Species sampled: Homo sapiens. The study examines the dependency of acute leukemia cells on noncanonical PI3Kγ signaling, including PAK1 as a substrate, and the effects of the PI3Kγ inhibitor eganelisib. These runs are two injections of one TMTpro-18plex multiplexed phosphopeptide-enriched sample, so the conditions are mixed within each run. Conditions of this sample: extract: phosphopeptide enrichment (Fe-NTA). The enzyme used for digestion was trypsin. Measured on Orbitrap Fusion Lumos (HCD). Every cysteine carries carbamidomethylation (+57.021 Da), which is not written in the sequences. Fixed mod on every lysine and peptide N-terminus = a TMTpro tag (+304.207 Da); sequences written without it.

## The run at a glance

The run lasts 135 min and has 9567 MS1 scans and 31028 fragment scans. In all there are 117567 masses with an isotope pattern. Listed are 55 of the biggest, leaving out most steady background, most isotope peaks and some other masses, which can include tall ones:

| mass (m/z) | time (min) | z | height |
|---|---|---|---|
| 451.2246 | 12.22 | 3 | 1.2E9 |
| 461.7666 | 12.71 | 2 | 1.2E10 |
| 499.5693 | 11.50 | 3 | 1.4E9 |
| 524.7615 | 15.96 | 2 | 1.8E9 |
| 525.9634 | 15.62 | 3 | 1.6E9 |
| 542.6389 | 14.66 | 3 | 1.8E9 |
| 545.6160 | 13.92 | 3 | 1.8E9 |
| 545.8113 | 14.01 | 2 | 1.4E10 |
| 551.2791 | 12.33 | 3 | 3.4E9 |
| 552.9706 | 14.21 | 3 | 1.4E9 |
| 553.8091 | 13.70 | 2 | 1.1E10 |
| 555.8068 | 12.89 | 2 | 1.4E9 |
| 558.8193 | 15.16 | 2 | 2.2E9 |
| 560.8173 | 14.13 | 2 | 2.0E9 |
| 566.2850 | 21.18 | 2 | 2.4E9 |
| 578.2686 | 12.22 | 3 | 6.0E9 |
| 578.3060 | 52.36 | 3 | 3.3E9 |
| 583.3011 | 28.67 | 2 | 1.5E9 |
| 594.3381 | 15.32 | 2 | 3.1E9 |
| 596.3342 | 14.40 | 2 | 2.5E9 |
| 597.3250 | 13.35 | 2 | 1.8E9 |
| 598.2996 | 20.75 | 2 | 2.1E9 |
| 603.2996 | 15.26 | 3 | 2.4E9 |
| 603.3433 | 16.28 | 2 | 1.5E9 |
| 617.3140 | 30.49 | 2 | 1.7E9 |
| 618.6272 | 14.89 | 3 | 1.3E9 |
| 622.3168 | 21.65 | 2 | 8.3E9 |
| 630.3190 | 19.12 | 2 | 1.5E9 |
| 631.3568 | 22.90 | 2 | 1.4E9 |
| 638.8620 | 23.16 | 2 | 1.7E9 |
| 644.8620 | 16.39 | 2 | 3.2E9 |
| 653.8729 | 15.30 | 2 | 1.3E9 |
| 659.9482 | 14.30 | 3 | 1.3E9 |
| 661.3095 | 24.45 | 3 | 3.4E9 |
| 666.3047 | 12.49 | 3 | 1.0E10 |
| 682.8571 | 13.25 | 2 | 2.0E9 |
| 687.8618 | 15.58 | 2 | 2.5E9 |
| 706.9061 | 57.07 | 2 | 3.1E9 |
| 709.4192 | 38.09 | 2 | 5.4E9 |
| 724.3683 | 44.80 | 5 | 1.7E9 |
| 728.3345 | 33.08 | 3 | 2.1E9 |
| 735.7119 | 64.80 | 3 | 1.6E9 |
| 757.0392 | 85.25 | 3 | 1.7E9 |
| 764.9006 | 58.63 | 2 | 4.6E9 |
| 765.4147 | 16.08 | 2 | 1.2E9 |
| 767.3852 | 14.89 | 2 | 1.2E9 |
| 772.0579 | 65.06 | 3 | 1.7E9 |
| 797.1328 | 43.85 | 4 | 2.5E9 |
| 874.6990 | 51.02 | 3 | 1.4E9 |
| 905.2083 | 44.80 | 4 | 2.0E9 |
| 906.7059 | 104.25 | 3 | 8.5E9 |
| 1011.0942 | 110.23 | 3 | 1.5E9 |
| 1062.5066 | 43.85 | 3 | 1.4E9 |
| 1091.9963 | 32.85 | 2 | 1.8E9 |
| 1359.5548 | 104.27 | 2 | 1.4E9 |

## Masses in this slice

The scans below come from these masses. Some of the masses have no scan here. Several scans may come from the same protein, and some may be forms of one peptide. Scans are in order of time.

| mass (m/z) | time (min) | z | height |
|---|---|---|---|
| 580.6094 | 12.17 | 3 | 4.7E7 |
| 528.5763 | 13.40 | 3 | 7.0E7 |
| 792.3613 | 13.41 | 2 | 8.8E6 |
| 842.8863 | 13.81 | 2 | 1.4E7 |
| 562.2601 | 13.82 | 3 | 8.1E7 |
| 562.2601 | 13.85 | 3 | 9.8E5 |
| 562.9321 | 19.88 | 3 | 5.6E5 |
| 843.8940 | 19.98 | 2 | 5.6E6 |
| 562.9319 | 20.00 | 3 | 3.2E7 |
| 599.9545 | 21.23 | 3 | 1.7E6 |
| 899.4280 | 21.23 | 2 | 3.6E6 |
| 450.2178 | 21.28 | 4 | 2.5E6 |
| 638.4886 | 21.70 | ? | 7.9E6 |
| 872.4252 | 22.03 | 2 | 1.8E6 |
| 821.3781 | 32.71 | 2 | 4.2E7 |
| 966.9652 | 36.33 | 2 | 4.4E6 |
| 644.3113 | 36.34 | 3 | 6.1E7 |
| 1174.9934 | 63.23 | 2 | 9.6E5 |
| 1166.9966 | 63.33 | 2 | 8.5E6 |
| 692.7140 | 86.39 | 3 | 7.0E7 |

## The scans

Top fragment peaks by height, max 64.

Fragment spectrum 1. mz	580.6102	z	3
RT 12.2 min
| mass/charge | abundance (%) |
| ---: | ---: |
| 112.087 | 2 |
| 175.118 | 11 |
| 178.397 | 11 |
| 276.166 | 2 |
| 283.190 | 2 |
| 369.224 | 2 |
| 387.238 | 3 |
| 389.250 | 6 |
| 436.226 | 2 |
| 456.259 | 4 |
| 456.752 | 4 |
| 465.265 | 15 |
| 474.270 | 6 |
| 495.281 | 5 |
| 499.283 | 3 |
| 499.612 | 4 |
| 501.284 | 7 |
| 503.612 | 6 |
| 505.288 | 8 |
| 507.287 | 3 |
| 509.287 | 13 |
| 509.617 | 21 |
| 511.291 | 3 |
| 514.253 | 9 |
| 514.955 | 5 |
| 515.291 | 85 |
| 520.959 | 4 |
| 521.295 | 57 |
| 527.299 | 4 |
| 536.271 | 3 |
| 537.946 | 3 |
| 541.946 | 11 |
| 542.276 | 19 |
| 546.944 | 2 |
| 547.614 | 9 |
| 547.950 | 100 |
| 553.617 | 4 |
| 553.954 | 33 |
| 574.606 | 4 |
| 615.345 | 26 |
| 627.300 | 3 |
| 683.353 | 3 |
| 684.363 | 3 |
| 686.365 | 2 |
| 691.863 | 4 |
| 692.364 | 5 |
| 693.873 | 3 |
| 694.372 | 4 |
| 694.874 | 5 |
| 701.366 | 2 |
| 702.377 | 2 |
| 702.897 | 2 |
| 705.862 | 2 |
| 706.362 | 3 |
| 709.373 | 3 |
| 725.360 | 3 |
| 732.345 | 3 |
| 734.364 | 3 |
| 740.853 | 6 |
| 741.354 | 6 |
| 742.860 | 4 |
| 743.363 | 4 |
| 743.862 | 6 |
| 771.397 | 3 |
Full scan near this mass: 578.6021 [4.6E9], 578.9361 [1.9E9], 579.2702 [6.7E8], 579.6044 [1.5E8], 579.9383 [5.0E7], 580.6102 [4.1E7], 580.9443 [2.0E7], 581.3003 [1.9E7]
Proposed sequence: RS[Phospho]SRS[Phospho]SPELTR
How sure: 40%
Next best: RS[Phospho]SRSS[Phospho]PELTR (confidence 25%); RSS[Phospho]RS[Phospho]SPELTR (confidence 20%); RSS[Phospho]RSS[Phospho]PELTR (confidence 15%)
The peaks do not settle the modification site.
Source protein: Serine/arginine repetitive matrix protein 2 (SRRM2, Q9UQ35)
Explained peaks, taking the likeliest candidate: imm(R-NH3) = 112.087 | y1 = 175.118 | y2 = 276.166 | b4-H3PO4++ = 387.238 | y3 = 389.250 | b4++ = 436.226 | b6-H3PO4++ = 514.253 | p-H3PO4+++ = 547.950 | p-H2O+++ = 574.606 | y5 = 615.345 | b8-H3PO4++ = 627.300 | y6-H2O = 684.363 | y6 = 702.377 | b10-H3PO4++ = 734.364 | y7-H3PO4 = 771.397

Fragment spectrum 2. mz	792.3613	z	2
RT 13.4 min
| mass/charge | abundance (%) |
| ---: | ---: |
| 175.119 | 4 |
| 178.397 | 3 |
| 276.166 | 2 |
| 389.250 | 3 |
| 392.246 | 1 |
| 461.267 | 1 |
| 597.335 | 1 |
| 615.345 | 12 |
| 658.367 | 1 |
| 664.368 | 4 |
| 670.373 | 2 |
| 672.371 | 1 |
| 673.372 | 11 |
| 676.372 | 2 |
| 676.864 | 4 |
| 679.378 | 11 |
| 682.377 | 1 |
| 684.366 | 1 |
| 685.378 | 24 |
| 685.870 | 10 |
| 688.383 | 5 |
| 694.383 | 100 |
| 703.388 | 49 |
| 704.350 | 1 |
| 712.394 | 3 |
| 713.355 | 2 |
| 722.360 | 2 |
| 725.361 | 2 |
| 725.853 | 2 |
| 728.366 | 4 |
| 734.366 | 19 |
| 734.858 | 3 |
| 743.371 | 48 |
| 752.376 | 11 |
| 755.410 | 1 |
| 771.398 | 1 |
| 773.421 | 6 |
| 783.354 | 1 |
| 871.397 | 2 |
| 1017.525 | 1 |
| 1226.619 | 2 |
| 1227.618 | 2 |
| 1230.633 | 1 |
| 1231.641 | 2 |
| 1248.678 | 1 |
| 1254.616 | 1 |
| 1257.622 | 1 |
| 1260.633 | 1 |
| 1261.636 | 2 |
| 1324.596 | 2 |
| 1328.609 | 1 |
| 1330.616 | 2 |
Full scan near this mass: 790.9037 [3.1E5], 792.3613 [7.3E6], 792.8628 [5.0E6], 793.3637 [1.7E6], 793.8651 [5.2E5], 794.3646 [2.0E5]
Proposed sequence: SS[Phospho]RSS[Phospho]PELTR
How sure: 85%
Next best: S[Phospho]SRSS[Phospho]PELTR (confidence 10%)
The peaks do not settle the modification site.
Source protein: Serine/arginine repetitive matrix protein 2 (SRRM2, Q9UQ35)
Explained peaks, taking the likeliest candidate: y1 = 175.119 | y2 = 276.166 | y3 = 389.250 | b1 = 392.246 | b2-H3PO4 = 461.267 | y5-H2O = 597.335 | y5 = 615.345 | y6-H3PO4 = 684.366 | p-H3PO4++ = 743.371 | y7-H3PO4 = 771.398 | p-H2O++ = 783.354 | b5-H3PO4 = 871.397

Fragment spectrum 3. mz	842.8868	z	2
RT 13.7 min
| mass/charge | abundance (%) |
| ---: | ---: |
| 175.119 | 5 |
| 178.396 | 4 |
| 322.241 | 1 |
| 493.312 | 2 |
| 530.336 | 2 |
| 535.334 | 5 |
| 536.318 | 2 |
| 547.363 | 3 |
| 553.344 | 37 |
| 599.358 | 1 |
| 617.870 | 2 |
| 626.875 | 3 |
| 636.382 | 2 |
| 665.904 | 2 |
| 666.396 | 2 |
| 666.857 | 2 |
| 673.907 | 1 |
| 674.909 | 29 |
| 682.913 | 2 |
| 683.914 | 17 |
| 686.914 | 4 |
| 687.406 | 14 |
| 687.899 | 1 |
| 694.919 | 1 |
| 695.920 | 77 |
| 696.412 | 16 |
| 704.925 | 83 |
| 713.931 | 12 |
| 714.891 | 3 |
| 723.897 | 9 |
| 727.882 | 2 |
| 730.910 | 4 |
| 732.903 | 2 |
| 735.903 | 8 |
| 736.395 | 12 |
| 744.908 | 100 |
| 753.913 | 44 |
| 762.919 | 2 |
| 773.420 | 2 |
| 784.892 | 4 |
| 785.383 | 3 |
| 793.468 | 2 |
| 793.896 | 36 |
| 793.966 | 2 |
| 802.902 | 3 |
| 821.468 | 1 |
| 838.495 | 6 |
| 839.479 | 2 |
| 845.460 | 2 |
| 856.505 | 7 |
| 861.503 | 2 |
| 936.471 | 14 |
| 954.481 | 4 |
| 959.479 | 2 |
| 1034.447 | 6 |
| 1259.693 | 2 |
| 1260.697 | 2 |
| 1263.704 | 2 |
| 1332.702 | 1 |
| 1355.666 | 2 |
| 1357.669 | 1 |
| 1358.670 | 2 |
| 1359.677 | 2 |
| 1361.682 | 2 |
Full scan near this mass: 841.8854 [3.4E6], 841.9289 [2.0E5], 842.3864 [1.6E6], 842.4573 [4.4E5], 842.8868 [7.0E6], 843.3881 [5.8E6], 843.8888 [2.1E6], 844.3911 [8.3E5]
Proposed sequence: S[Phospho]RS[Phospho]RT[Phospho]PPAIR
How sure: 90%
Next best: none
Source protein: Serine/arginine repetitive matrix protein 2 (SRRM2, Q9UQ35)
Explained peaks: y1 = 175.119 | b2-H3PO4 = 530.336 | y5-NH3 = 536.318 | y5 = 553.344 | y6-H3PO4 = 636.382 | p-H3PO4++ = 793.896 | y8-H3PO4 = 959.479 | b5-H3PO4 = 1034.447

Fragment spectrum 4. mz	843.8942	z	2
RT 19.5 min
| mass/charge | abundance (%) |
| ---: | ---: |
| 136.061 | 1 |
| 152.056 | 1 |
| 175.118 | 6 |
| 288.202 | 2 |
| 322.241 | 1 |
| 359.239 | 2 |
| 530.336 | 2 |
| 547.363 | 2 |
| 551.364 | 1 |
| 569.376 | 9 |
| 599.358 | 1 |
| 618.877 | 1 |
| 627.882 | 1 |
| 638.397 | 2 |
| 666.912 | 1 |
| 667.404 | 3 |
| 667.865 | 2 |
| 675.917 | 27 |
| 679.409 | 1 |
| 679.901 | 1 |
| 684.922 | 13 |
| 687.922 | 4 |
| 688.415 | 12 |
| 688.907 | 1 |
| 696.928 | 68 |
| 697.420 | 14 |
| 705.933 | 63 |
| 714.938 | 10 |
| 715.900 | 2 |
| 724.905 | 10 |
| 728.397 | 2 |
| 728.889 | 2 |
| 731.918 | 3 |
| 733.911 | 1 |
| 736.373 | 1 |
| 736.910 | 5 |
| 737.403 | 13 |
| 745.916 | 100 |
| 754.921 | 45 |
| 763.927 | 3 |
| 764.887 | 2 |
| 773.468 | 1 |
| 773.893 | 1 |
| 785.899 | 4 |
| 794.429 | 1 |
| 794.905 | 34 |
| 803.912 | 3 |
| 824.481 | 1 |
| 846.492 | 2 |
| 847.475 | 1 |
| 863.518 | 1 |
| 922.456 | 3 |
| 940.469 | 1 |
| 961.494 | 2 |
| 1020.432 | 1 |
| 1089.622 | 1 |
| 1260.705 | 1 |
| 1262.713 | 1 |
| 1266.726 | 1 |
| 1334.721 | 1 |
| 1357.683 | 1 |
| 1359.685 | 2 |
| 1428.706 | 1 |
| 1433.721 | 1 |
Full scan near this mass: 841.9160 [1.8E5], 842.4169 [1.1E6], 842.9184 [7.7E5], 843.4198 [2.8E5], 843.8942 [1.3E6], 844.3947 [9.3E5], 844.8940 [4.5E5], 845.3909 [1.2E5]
Proposed sequence: S[Phospho]RS[Phospho]RS[Phospho]PLAIR
How sure: 90%
Next best: none
Source protein: Serine/arginine repetitive matrix protein 2 (SRRM2, Q9UQ35)
Explained peaks: y1 = 175.118 | y2 = 288.202 | y3 = 359.239 | b2-H3PO4 = 530.336 | y5 = 569.376 | y6-H3PO4 = 638.397 | y6 = 736.373 | p-H3PO4++ = 794.905 | y8-H3PO4 = 961.494 | b5-H3PO4 = 1020.432

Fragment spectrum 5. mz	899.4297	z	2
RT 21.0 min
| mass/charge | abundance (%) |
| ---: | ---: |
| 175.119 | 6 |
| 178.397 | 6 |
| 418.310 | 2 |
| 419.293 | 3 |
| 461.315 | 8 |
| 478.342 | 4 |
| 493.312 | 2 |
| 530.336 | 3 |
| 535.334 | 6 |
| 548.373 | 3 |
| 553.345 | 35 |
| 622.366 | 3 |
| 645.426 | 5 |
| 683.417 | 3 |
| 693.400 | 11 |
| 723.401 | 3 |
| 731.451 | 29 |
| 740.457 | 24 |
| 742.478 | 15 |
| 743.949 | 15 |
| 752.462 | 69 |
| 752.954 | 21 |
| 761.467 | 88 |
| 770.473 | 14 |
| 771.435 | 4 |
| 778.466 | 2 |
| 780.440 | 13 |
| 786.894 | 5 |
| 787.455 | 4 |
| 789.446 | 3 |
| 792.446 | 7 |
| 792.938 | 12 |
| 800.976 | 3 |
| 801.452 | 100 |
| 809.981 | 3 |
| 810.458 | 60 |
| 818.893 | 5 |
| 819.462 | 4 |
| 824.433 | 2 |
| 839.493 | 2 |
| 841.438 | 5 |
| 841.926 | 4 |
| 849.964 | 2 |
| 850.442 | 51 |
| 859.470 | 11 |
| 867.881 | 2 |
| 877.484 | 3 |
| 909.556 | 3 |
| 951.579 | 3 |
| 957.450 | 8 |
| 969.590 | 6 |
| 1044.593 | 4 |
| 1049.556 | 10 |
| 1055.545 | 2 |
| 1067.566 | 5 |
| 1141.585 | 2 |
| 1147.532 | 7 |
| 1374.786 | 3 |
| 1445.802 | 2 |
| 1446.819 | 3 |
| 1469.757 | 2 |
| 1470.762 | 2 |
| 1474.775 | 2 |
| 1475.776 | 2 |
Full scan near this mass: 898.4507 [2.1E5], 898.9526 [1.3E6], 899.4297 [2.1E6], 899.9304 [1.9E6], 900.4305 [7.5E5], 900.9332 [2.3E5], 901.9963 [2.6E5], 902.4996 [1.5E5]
Proposed sequence: RS[Phospho]LT[Phospho]RS[Phospho]PPAIR
How sure: 95%
Next best: none
Source protein: Serine/arginine repetitive matrix protein 2 (SRRM2, Q9UQ35)
Explained peaks: y1 = 175.119 | b1 = 461.315 | b2-H3PO4 = 530.336 | y5 = 553.345 | y6-H3PO4 = 622.366 | b3-H2O = 723.401 | y7-H3PO4 = 778.466 | b4-H3PO4 = 824.433 | p-H3PO4++ = 850.442 | b6-H3PO4 = 1147.532

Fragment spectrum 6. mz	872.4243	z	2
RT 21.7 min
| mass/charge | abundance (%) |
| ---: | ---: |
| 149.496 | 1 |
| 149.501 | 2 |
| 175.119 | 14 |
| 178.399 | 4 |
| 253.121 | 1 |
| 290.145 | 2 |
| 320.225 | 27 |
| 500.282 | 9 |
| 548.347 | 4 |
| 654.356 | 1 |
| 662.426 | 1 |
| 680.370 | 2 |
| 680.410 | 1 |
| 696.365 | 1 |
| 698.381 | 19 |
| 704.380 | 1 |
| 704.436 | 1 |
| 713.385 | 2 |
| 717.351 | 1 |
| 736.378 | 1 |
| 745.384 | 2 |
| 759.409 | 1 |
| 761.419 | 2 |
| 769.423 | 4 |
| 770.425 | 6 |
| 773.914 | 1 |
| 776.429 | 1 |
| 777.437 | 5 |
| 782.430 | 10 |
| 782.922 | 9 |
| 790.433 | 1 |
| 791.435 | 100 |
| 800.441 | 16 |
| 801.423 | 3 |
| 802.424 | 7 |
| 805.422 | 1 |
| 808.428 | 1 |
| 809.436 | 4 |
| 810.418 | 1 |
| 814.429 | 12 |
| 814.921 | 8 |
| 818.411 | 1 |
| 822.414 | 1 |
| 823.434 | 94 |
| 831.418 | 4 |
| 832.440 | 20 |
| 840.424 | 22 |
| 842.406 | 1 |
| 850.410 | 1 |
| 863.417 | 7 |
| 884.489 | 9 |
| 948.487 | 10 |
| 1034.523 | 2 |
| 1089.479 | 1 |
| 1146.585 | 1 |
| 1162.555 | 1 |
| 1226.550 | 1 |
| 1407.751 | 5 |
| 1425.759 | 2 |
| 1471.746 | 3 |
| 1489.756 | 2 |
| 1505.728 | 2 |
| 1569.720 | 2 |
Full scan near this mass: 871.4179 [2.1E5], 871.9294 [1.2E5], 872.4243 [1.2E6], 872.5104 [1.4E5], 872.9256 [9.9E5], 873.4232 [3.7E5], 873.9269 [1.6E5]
Proposed sequence: SRPSM[Oxidation]S[Phospho]PTPLDR
How sure: 70%
Next best: SRPS[Phospho]M[Oxidation]SPTPLDR (confidence 5%)
The peaks do not settle the modification site.
Source protein: Serine/arginine repetitive matrix protein 2 (SRRM2, Q9UQ35), if the peptide is right
Explained peaks, taking the likeliest candidate: y1 = 175.119 | y2 = 290.145 | y4 = 500.282 | b2 = 548.347 | y6-H2O = 680.370 | y6 = 698.381 | b11-H3PO4++ = 736.378 | p-H3PO4++ = 823.434 | p-CH4SO++ = 840.424 | p-H2O++ = 863.417 | b6-H3PO4 = 948.487 | b8-H3PO4 = 1146.585 | b8-H2O = 1226.550 | b11-H3PO4 = 1471.746 | b11-CH4SO = 1505.728 | b11 = 1569.720

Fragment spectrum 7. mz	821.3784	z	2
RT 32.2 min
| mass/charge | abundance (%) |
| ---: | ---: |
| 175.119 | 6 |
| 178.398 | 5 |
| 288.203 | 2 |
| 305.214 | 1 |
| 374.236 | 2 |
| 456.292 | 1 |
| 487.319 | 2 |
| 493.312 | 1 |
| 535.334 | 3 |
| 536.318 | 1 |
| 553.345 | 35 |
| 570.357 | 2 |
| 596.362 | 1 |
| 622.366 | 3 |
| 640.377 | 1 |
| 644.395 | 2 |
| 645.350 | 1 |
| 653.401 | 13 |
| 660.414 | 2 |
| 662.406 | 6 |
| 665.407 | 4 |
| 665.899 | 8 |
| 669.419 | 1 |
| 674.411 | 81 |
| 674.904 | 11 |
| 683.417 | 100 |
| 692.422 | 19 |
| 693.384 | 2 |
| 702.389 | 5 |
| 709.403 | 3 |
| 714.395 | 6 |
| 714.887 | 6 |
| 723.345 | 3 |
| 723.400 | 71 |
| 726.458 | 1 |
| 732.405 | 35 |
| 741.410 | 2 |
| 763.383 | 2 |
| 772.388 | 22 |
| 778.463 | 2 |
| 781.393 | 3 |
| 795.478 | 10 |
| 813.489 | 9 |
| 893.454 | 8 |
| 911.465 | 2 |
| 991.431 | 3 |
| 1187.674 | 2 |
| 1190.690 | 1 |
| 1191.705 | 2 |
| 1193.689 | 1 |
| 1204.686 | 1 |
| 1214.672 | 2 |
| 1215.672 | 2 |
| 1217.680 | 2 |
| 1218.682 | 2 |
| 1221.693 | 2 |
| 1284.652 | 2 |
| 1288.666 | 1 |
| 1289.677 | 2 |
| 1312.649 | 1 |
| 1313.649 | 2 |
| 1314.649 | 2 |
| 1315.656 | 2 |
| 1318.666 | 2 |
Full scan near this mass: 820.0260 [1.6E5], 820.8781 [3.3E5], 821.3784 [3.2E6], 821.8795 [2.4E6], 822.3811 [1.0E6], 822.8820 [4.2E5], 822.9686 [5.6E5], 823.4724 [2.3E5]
Proposed sequence: S[Phospho]LT[Phospho]RS[Phospho]PPAIR
How sure: 90%
Next best: none
Source protein: Serine/arginine repetitive matrix protein 2 (SRRM2, Q9UQ35)
Explained peaks: y1 = 175.119 | y2 = 288.203 | tag ion = 305.214 | y4 = 456.292 | b2-H3PO4 = 487.319 | y5-NH3 = 536.318 | y5 = 553.345 | y6-H3PO4 = 622.366 | p-H3PO4++ = 772.388 | y7-H3PO4 = 778.463 | b5-H3PO4 = 991.431

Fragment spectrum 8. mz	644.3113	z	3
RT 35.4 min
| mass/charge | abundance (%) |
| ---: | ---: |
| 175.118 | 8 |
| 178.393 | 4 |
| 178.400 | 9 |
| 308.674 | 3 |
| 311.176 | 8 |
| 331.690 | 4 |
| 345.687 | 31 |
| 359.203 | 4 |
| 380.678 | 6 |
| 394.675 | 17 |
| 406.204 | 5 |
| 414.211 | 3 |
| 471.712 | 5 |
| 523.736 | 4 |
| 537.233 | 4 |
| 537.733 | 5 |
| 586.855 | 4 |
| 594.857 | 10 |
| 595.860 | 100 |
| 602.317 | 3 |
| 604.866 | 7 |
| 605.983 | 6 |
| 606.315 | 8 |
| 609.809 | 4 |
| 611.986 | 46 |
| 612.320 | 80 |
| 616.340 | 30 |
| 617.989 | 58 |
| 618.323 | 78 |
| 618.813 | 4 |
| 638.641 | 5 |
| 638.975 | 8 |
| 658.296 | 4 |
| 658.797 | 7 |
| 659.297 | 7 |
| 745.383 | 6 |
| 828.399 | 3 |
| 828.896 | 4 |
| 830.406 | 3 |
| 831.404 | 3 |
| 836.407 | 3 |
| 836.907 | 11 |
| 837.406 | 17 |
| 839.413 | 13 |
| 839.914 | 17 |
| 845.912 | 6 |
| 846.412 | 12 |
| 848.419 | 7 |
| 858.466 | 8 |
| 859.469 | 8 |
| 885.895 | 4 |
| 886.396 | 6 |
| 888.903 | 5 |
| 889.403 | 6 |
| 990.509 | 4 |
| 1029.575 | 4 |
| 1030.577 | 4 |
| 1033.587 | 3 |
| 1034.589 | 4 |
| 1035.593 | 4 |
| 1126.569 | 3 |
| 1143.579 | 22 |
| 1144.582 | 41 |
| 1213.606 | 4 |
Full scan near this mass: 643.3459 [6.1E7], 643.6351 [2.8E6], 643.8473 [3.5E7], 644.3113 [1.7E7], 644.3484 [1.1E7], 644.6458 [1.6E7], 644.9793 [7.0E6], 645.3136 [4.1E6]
Proposed sequence: CRS[Phospho]PGMLEPLGSSR
How sure: 99%
Next best: none
Source protein: Serine/arginine repetitive matrix protein 2 (SRRM2, Q9UQ35)
Explained peaks: y1 = 175.118 | y6++ = 308.674 | b2++ = 311.176 | b3-H3PO4++ = 345.687 | b3++ = 394.675 | y4 = 406.204 | b5++ = 471.712 | b6++ = 537.233 | b6++ isotope = 537.733 | y6 = 616.340 | p-NH3+++ = 638.641 | p-NH3+++ isotope = 638.975 | b8++ = 658.296 | y7 = 745.383 | y8 = 858.466 | y8 isotope = 859.469 | y11 = 1143.579

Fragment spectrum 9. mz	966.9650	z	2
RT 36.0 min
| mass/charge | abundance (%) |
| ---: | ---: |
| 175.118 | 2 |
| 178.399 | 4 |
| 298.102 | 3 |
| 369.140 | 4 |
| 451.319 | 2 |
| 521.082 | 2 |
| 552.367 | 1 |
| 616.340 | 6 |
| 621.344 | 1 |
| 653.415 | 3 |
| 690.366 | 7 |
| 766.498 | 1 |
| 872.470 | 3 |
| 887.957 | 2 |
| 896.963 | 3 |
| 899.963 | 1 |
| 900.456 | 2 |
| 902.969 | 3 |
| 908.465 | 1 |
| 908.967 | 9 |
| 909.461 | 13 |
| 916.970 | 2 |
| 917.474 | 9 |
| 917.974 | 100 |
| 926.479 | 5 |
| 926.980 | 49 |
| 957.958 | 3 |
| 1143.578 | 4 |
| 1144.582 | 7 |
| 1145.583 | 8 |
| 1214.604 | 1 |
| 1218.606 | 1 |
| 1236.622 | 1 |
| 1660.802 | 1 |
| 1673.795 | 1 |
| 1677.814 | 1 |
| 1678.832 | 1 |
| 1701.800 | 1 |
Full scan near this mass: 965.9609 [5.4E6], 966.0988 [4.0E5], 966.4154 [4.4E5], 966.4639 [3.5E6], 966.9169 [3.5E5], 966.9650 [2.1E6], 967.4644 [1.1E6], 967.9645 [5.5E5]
Proposed sequence: CRS[Phospho]PGMLEPLGSSR with an M+2 precursor
How sure: 80%
Next best: none
Source protein: Serine/arginine repetitive matrix protein 2 (SRRM2, Q9UQ35), if the peptide is right
Explained peaks: y1 = 175.118 | y6 = 616.340 | b2 = 621.344 | b3-H3PO4 = 690.366 | p-H3PO4++ = 916.970 | p-H3PO4++ isotope = 917.474 | p-H3PO4++ 2nd isotope = 917.974 | y11 = 1143.578 | y11 isotope = 1144.582 | y11 2nd isotope = 1145.583

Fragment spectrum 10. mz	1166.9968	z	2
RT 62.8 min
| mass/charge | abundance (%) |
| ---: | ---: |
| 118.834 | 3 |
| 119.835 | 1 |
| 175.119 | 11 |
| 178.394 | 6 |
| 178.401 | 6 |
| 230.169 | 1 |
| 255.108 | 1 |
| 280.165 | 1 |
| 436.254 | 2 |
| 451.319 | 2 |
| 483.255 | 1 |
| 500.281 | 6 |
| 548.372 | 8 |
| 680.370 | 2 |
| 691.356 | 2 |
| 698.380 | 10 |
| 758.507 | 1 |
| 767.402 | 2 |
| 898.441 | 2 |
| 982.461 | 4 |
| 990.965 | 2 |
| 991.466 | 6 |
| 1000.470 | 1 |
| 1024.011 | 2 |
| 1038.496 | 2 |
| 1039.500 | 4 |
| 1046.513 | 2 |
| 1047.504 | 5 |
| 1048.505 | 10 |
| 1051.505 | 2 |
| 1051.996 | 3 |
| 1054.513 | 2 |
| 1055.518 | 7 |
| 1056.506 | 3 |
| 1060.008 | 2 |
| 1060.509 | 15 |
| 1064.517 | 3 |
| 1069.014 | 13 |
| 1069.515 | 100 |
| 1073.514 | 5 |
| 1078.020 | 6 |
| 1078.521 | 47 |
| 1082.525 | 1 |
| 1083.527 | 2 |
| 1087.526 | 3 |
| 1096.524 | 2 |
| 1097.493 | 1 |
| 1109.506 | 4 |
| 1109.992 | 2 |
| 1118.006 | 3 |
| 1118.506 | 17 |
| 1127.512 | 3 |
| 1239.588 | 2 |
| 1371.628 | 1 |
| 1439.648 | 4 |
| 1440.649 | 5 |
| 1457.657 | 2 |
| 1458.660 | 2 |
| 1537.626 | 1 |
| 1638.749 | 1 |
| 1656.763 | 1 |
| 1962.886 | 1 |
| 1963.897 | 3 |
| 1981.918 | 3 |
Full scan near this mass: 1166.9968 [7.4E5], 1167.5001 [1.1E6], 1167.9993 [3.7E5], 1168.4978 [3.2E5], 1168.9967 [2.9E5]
Proposed sequence: MSCFSRPS[Phospho]MS[Phospho]PTPLDR
How sure: 35%
Next best: MS[Phospho]CFSRPSMS[Phospho]PTPLDR (confidence 30%); MSCFS[Phospho]RPSMS[Phospho]PTPLDR (confidence 20%)
The peaks do not settle the modification site.
Source protein: Serine/arginine repetitive matrix protein 2 (SRRM2, Q9UQ35)
Explained peaks, taking the likeliest candidate: y1 = 175.119 | b1 = 436.254 | y4-NH3 = 483.255 | y4 = 500.281 | y6-H2O = 680.370 | y6 = 698.380 | y7-H3PO4 = 767.402 | y8-H3PO4 = 898.441 | b6 = 1073.514 | p-H3PO4++ = 1118.006 | b8-H3PO4 = 1239.588 | b10-H3PO4 = 1537.626

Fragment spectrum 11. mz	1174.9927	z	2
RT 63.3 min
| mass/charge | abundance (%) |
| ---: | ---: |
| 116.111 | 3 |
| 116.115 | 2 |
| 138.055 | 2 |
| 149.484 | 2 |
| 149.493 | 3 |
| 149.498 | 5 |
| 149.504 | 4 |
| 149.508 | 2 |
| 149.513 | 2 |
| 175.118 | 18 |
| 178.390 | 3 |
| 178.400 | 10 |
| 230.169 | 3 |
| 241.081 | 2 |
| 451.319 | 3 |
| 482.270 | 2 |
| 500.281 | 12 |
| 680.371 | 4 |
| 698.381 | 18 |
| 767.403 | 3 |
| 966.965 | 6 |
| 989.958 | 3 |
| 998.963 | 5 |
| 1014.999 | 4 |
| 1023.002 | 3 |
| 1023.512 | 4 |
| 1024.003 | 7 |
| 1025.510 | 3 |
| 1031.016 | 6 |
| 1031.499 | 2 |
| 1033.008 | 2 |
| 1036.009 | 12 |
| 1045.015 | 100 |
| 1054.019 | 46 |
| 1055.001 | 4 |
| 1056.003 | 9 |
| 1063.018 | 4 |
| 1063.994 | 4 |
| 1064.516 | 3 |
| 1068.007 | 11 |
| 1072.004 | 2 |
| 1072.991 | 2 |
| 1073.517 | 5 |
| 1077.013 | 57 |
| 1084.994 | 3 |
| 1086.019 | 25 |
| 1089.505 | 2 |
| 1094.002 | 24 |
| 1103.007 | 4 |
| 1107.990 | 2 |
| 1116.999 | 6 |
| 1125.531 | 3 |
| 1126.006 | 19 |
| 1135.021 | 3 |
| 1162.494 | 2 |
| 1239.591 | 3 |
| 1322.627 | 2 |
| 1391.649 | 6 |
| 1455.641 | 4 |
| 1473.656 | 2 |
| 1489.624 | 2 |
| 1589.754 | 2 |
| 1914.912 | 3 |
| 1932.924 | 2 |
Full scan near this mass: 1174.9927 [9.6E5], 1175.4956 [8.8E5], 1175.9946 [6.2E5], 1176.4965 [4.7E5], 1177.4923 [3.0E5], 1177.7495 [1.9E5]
Proposed sequence: M[Oxidation]SCFSRPS[Phospho]MS[Phospho]PTPLDR
How sure: 55%
Next best: MSCFSRPS[Phospho]M[Oxidation]S[Phospho]PTPLDR (confidence 25%); MSCFSRPS[Phospho]M[Oxidation]SPT[Phospho]PLDR (confidence 5%)
The peaks do not settle the modification site.
Source protein: Serine/arginine repetitive matrix protein 2 (SRRM2, Q9UQ35)
Explained peaks, taking the likeliest candidate: y1 = 175.118 | y4-H2O = 482.270 | y4 = 500.281 | y6-H2O = 680.371 | y6 = 698.381 | y7-H3PO4 = 767.403 | b6-CH4SO = 1025.510 | b6 = 1089.505 | p-H3PO4++ = 1126.006 | y10-H3PO4 = 1162.494

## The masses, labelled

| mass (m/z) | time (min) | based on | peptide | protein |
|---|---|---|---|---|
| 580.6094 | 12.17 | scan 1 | RS[Phospho]SRS[Phospho]SPELTR (site uncertain) | SRRM2 |
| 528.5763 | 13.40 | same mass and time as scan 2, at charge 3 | SS[Phospho]RSS[Phospho]PELTR (site uncertain) | SRRM2 |
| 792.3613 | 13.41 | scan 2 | SS[Phospho]RSS[Phospho]PELTR (site uncertain) | SRRM2 |
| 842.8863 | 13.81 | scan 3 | S[Phospho]RS[Phospho]RT[Phospho]PPAIR | SRRM2 |
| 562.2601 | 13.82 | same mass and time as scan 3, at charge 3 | S[Phospho]RS[Phospho]RT[Phospho]PPAIR | SRRM2 |
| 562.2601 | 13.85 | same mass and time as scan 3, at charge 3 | S[Phospho]RS[Phospho]RT[Phospho]PPAIR | SRRM2 |
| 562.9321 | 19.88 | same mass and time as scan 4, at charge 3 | S[Phospho]RS[Phospho]RS[Phospho]PLAIR | SRRM2 |
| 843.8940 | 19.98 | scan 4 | S[Phospho]RS[Phospho]RS[Phospho]PLAIR | SRRM2 |
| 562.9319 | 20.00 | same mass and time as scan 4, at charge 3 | S[Phospho]RS[Phospho]RS[Phospho]PLAIR | SRRM2 |
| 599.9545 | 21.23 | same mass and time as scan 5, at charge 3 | RS[Phospho]LT[Phospho]RS[Phospho]PPAIR | SRRM2 |
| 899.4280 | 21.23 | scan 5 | RS[Phospho]LT[Phospho]RS[Phospho]PPAIR | SRRM2 |
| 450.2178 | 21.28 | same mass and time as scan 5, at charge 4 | RS[Phospho]LT[Phospho]RS[Phospho]PPAIR | SRRM2 |
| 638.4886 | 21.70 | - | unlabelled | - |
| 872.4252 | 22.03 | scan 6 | SRPSM[Oxidation]S[Phospho]PTPLDR (uncertain) | SRRM2, if the peptide is right |
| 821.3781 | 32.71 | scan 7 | S[Phospho]LT[Phospho]RS[Phospho]PPAIR | SRRM2 |
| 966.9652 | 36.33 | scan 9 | CRS[Phospho]PGMLEPLGSSR with an M+2 precursor (uncertain) | SRRM2, if the peptide is right |
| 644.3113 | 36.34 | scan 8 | CRS[Phospho]PGMLEPLGSSR | SRRM2 |
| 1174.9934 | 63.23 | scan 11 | M[Oxidation]SCFSRPS[Phospho]MS[Phospho]PTPLDR (site uncertain) | SRRM2 |
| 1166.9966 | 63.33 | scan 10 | MSCFSRPS[Phospho]MS[Phospho]PTPLDR (site uncertain) | SRRM2 |
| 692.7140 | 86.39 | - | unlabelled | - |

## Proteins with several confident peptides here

- Scans 1, 2, 3, 4, 5, 7, 8, 10 and 11: 8 peptides of Serine/arginine repetitive matrix protein 2 (SRRM2, Q9UQ35). These scans cover residues 1689-1699, 2018-2027, 2042-2051, 2066-2076 and 2114-2143 of its 2752 residues. Scans 6 and 9 may belong here too.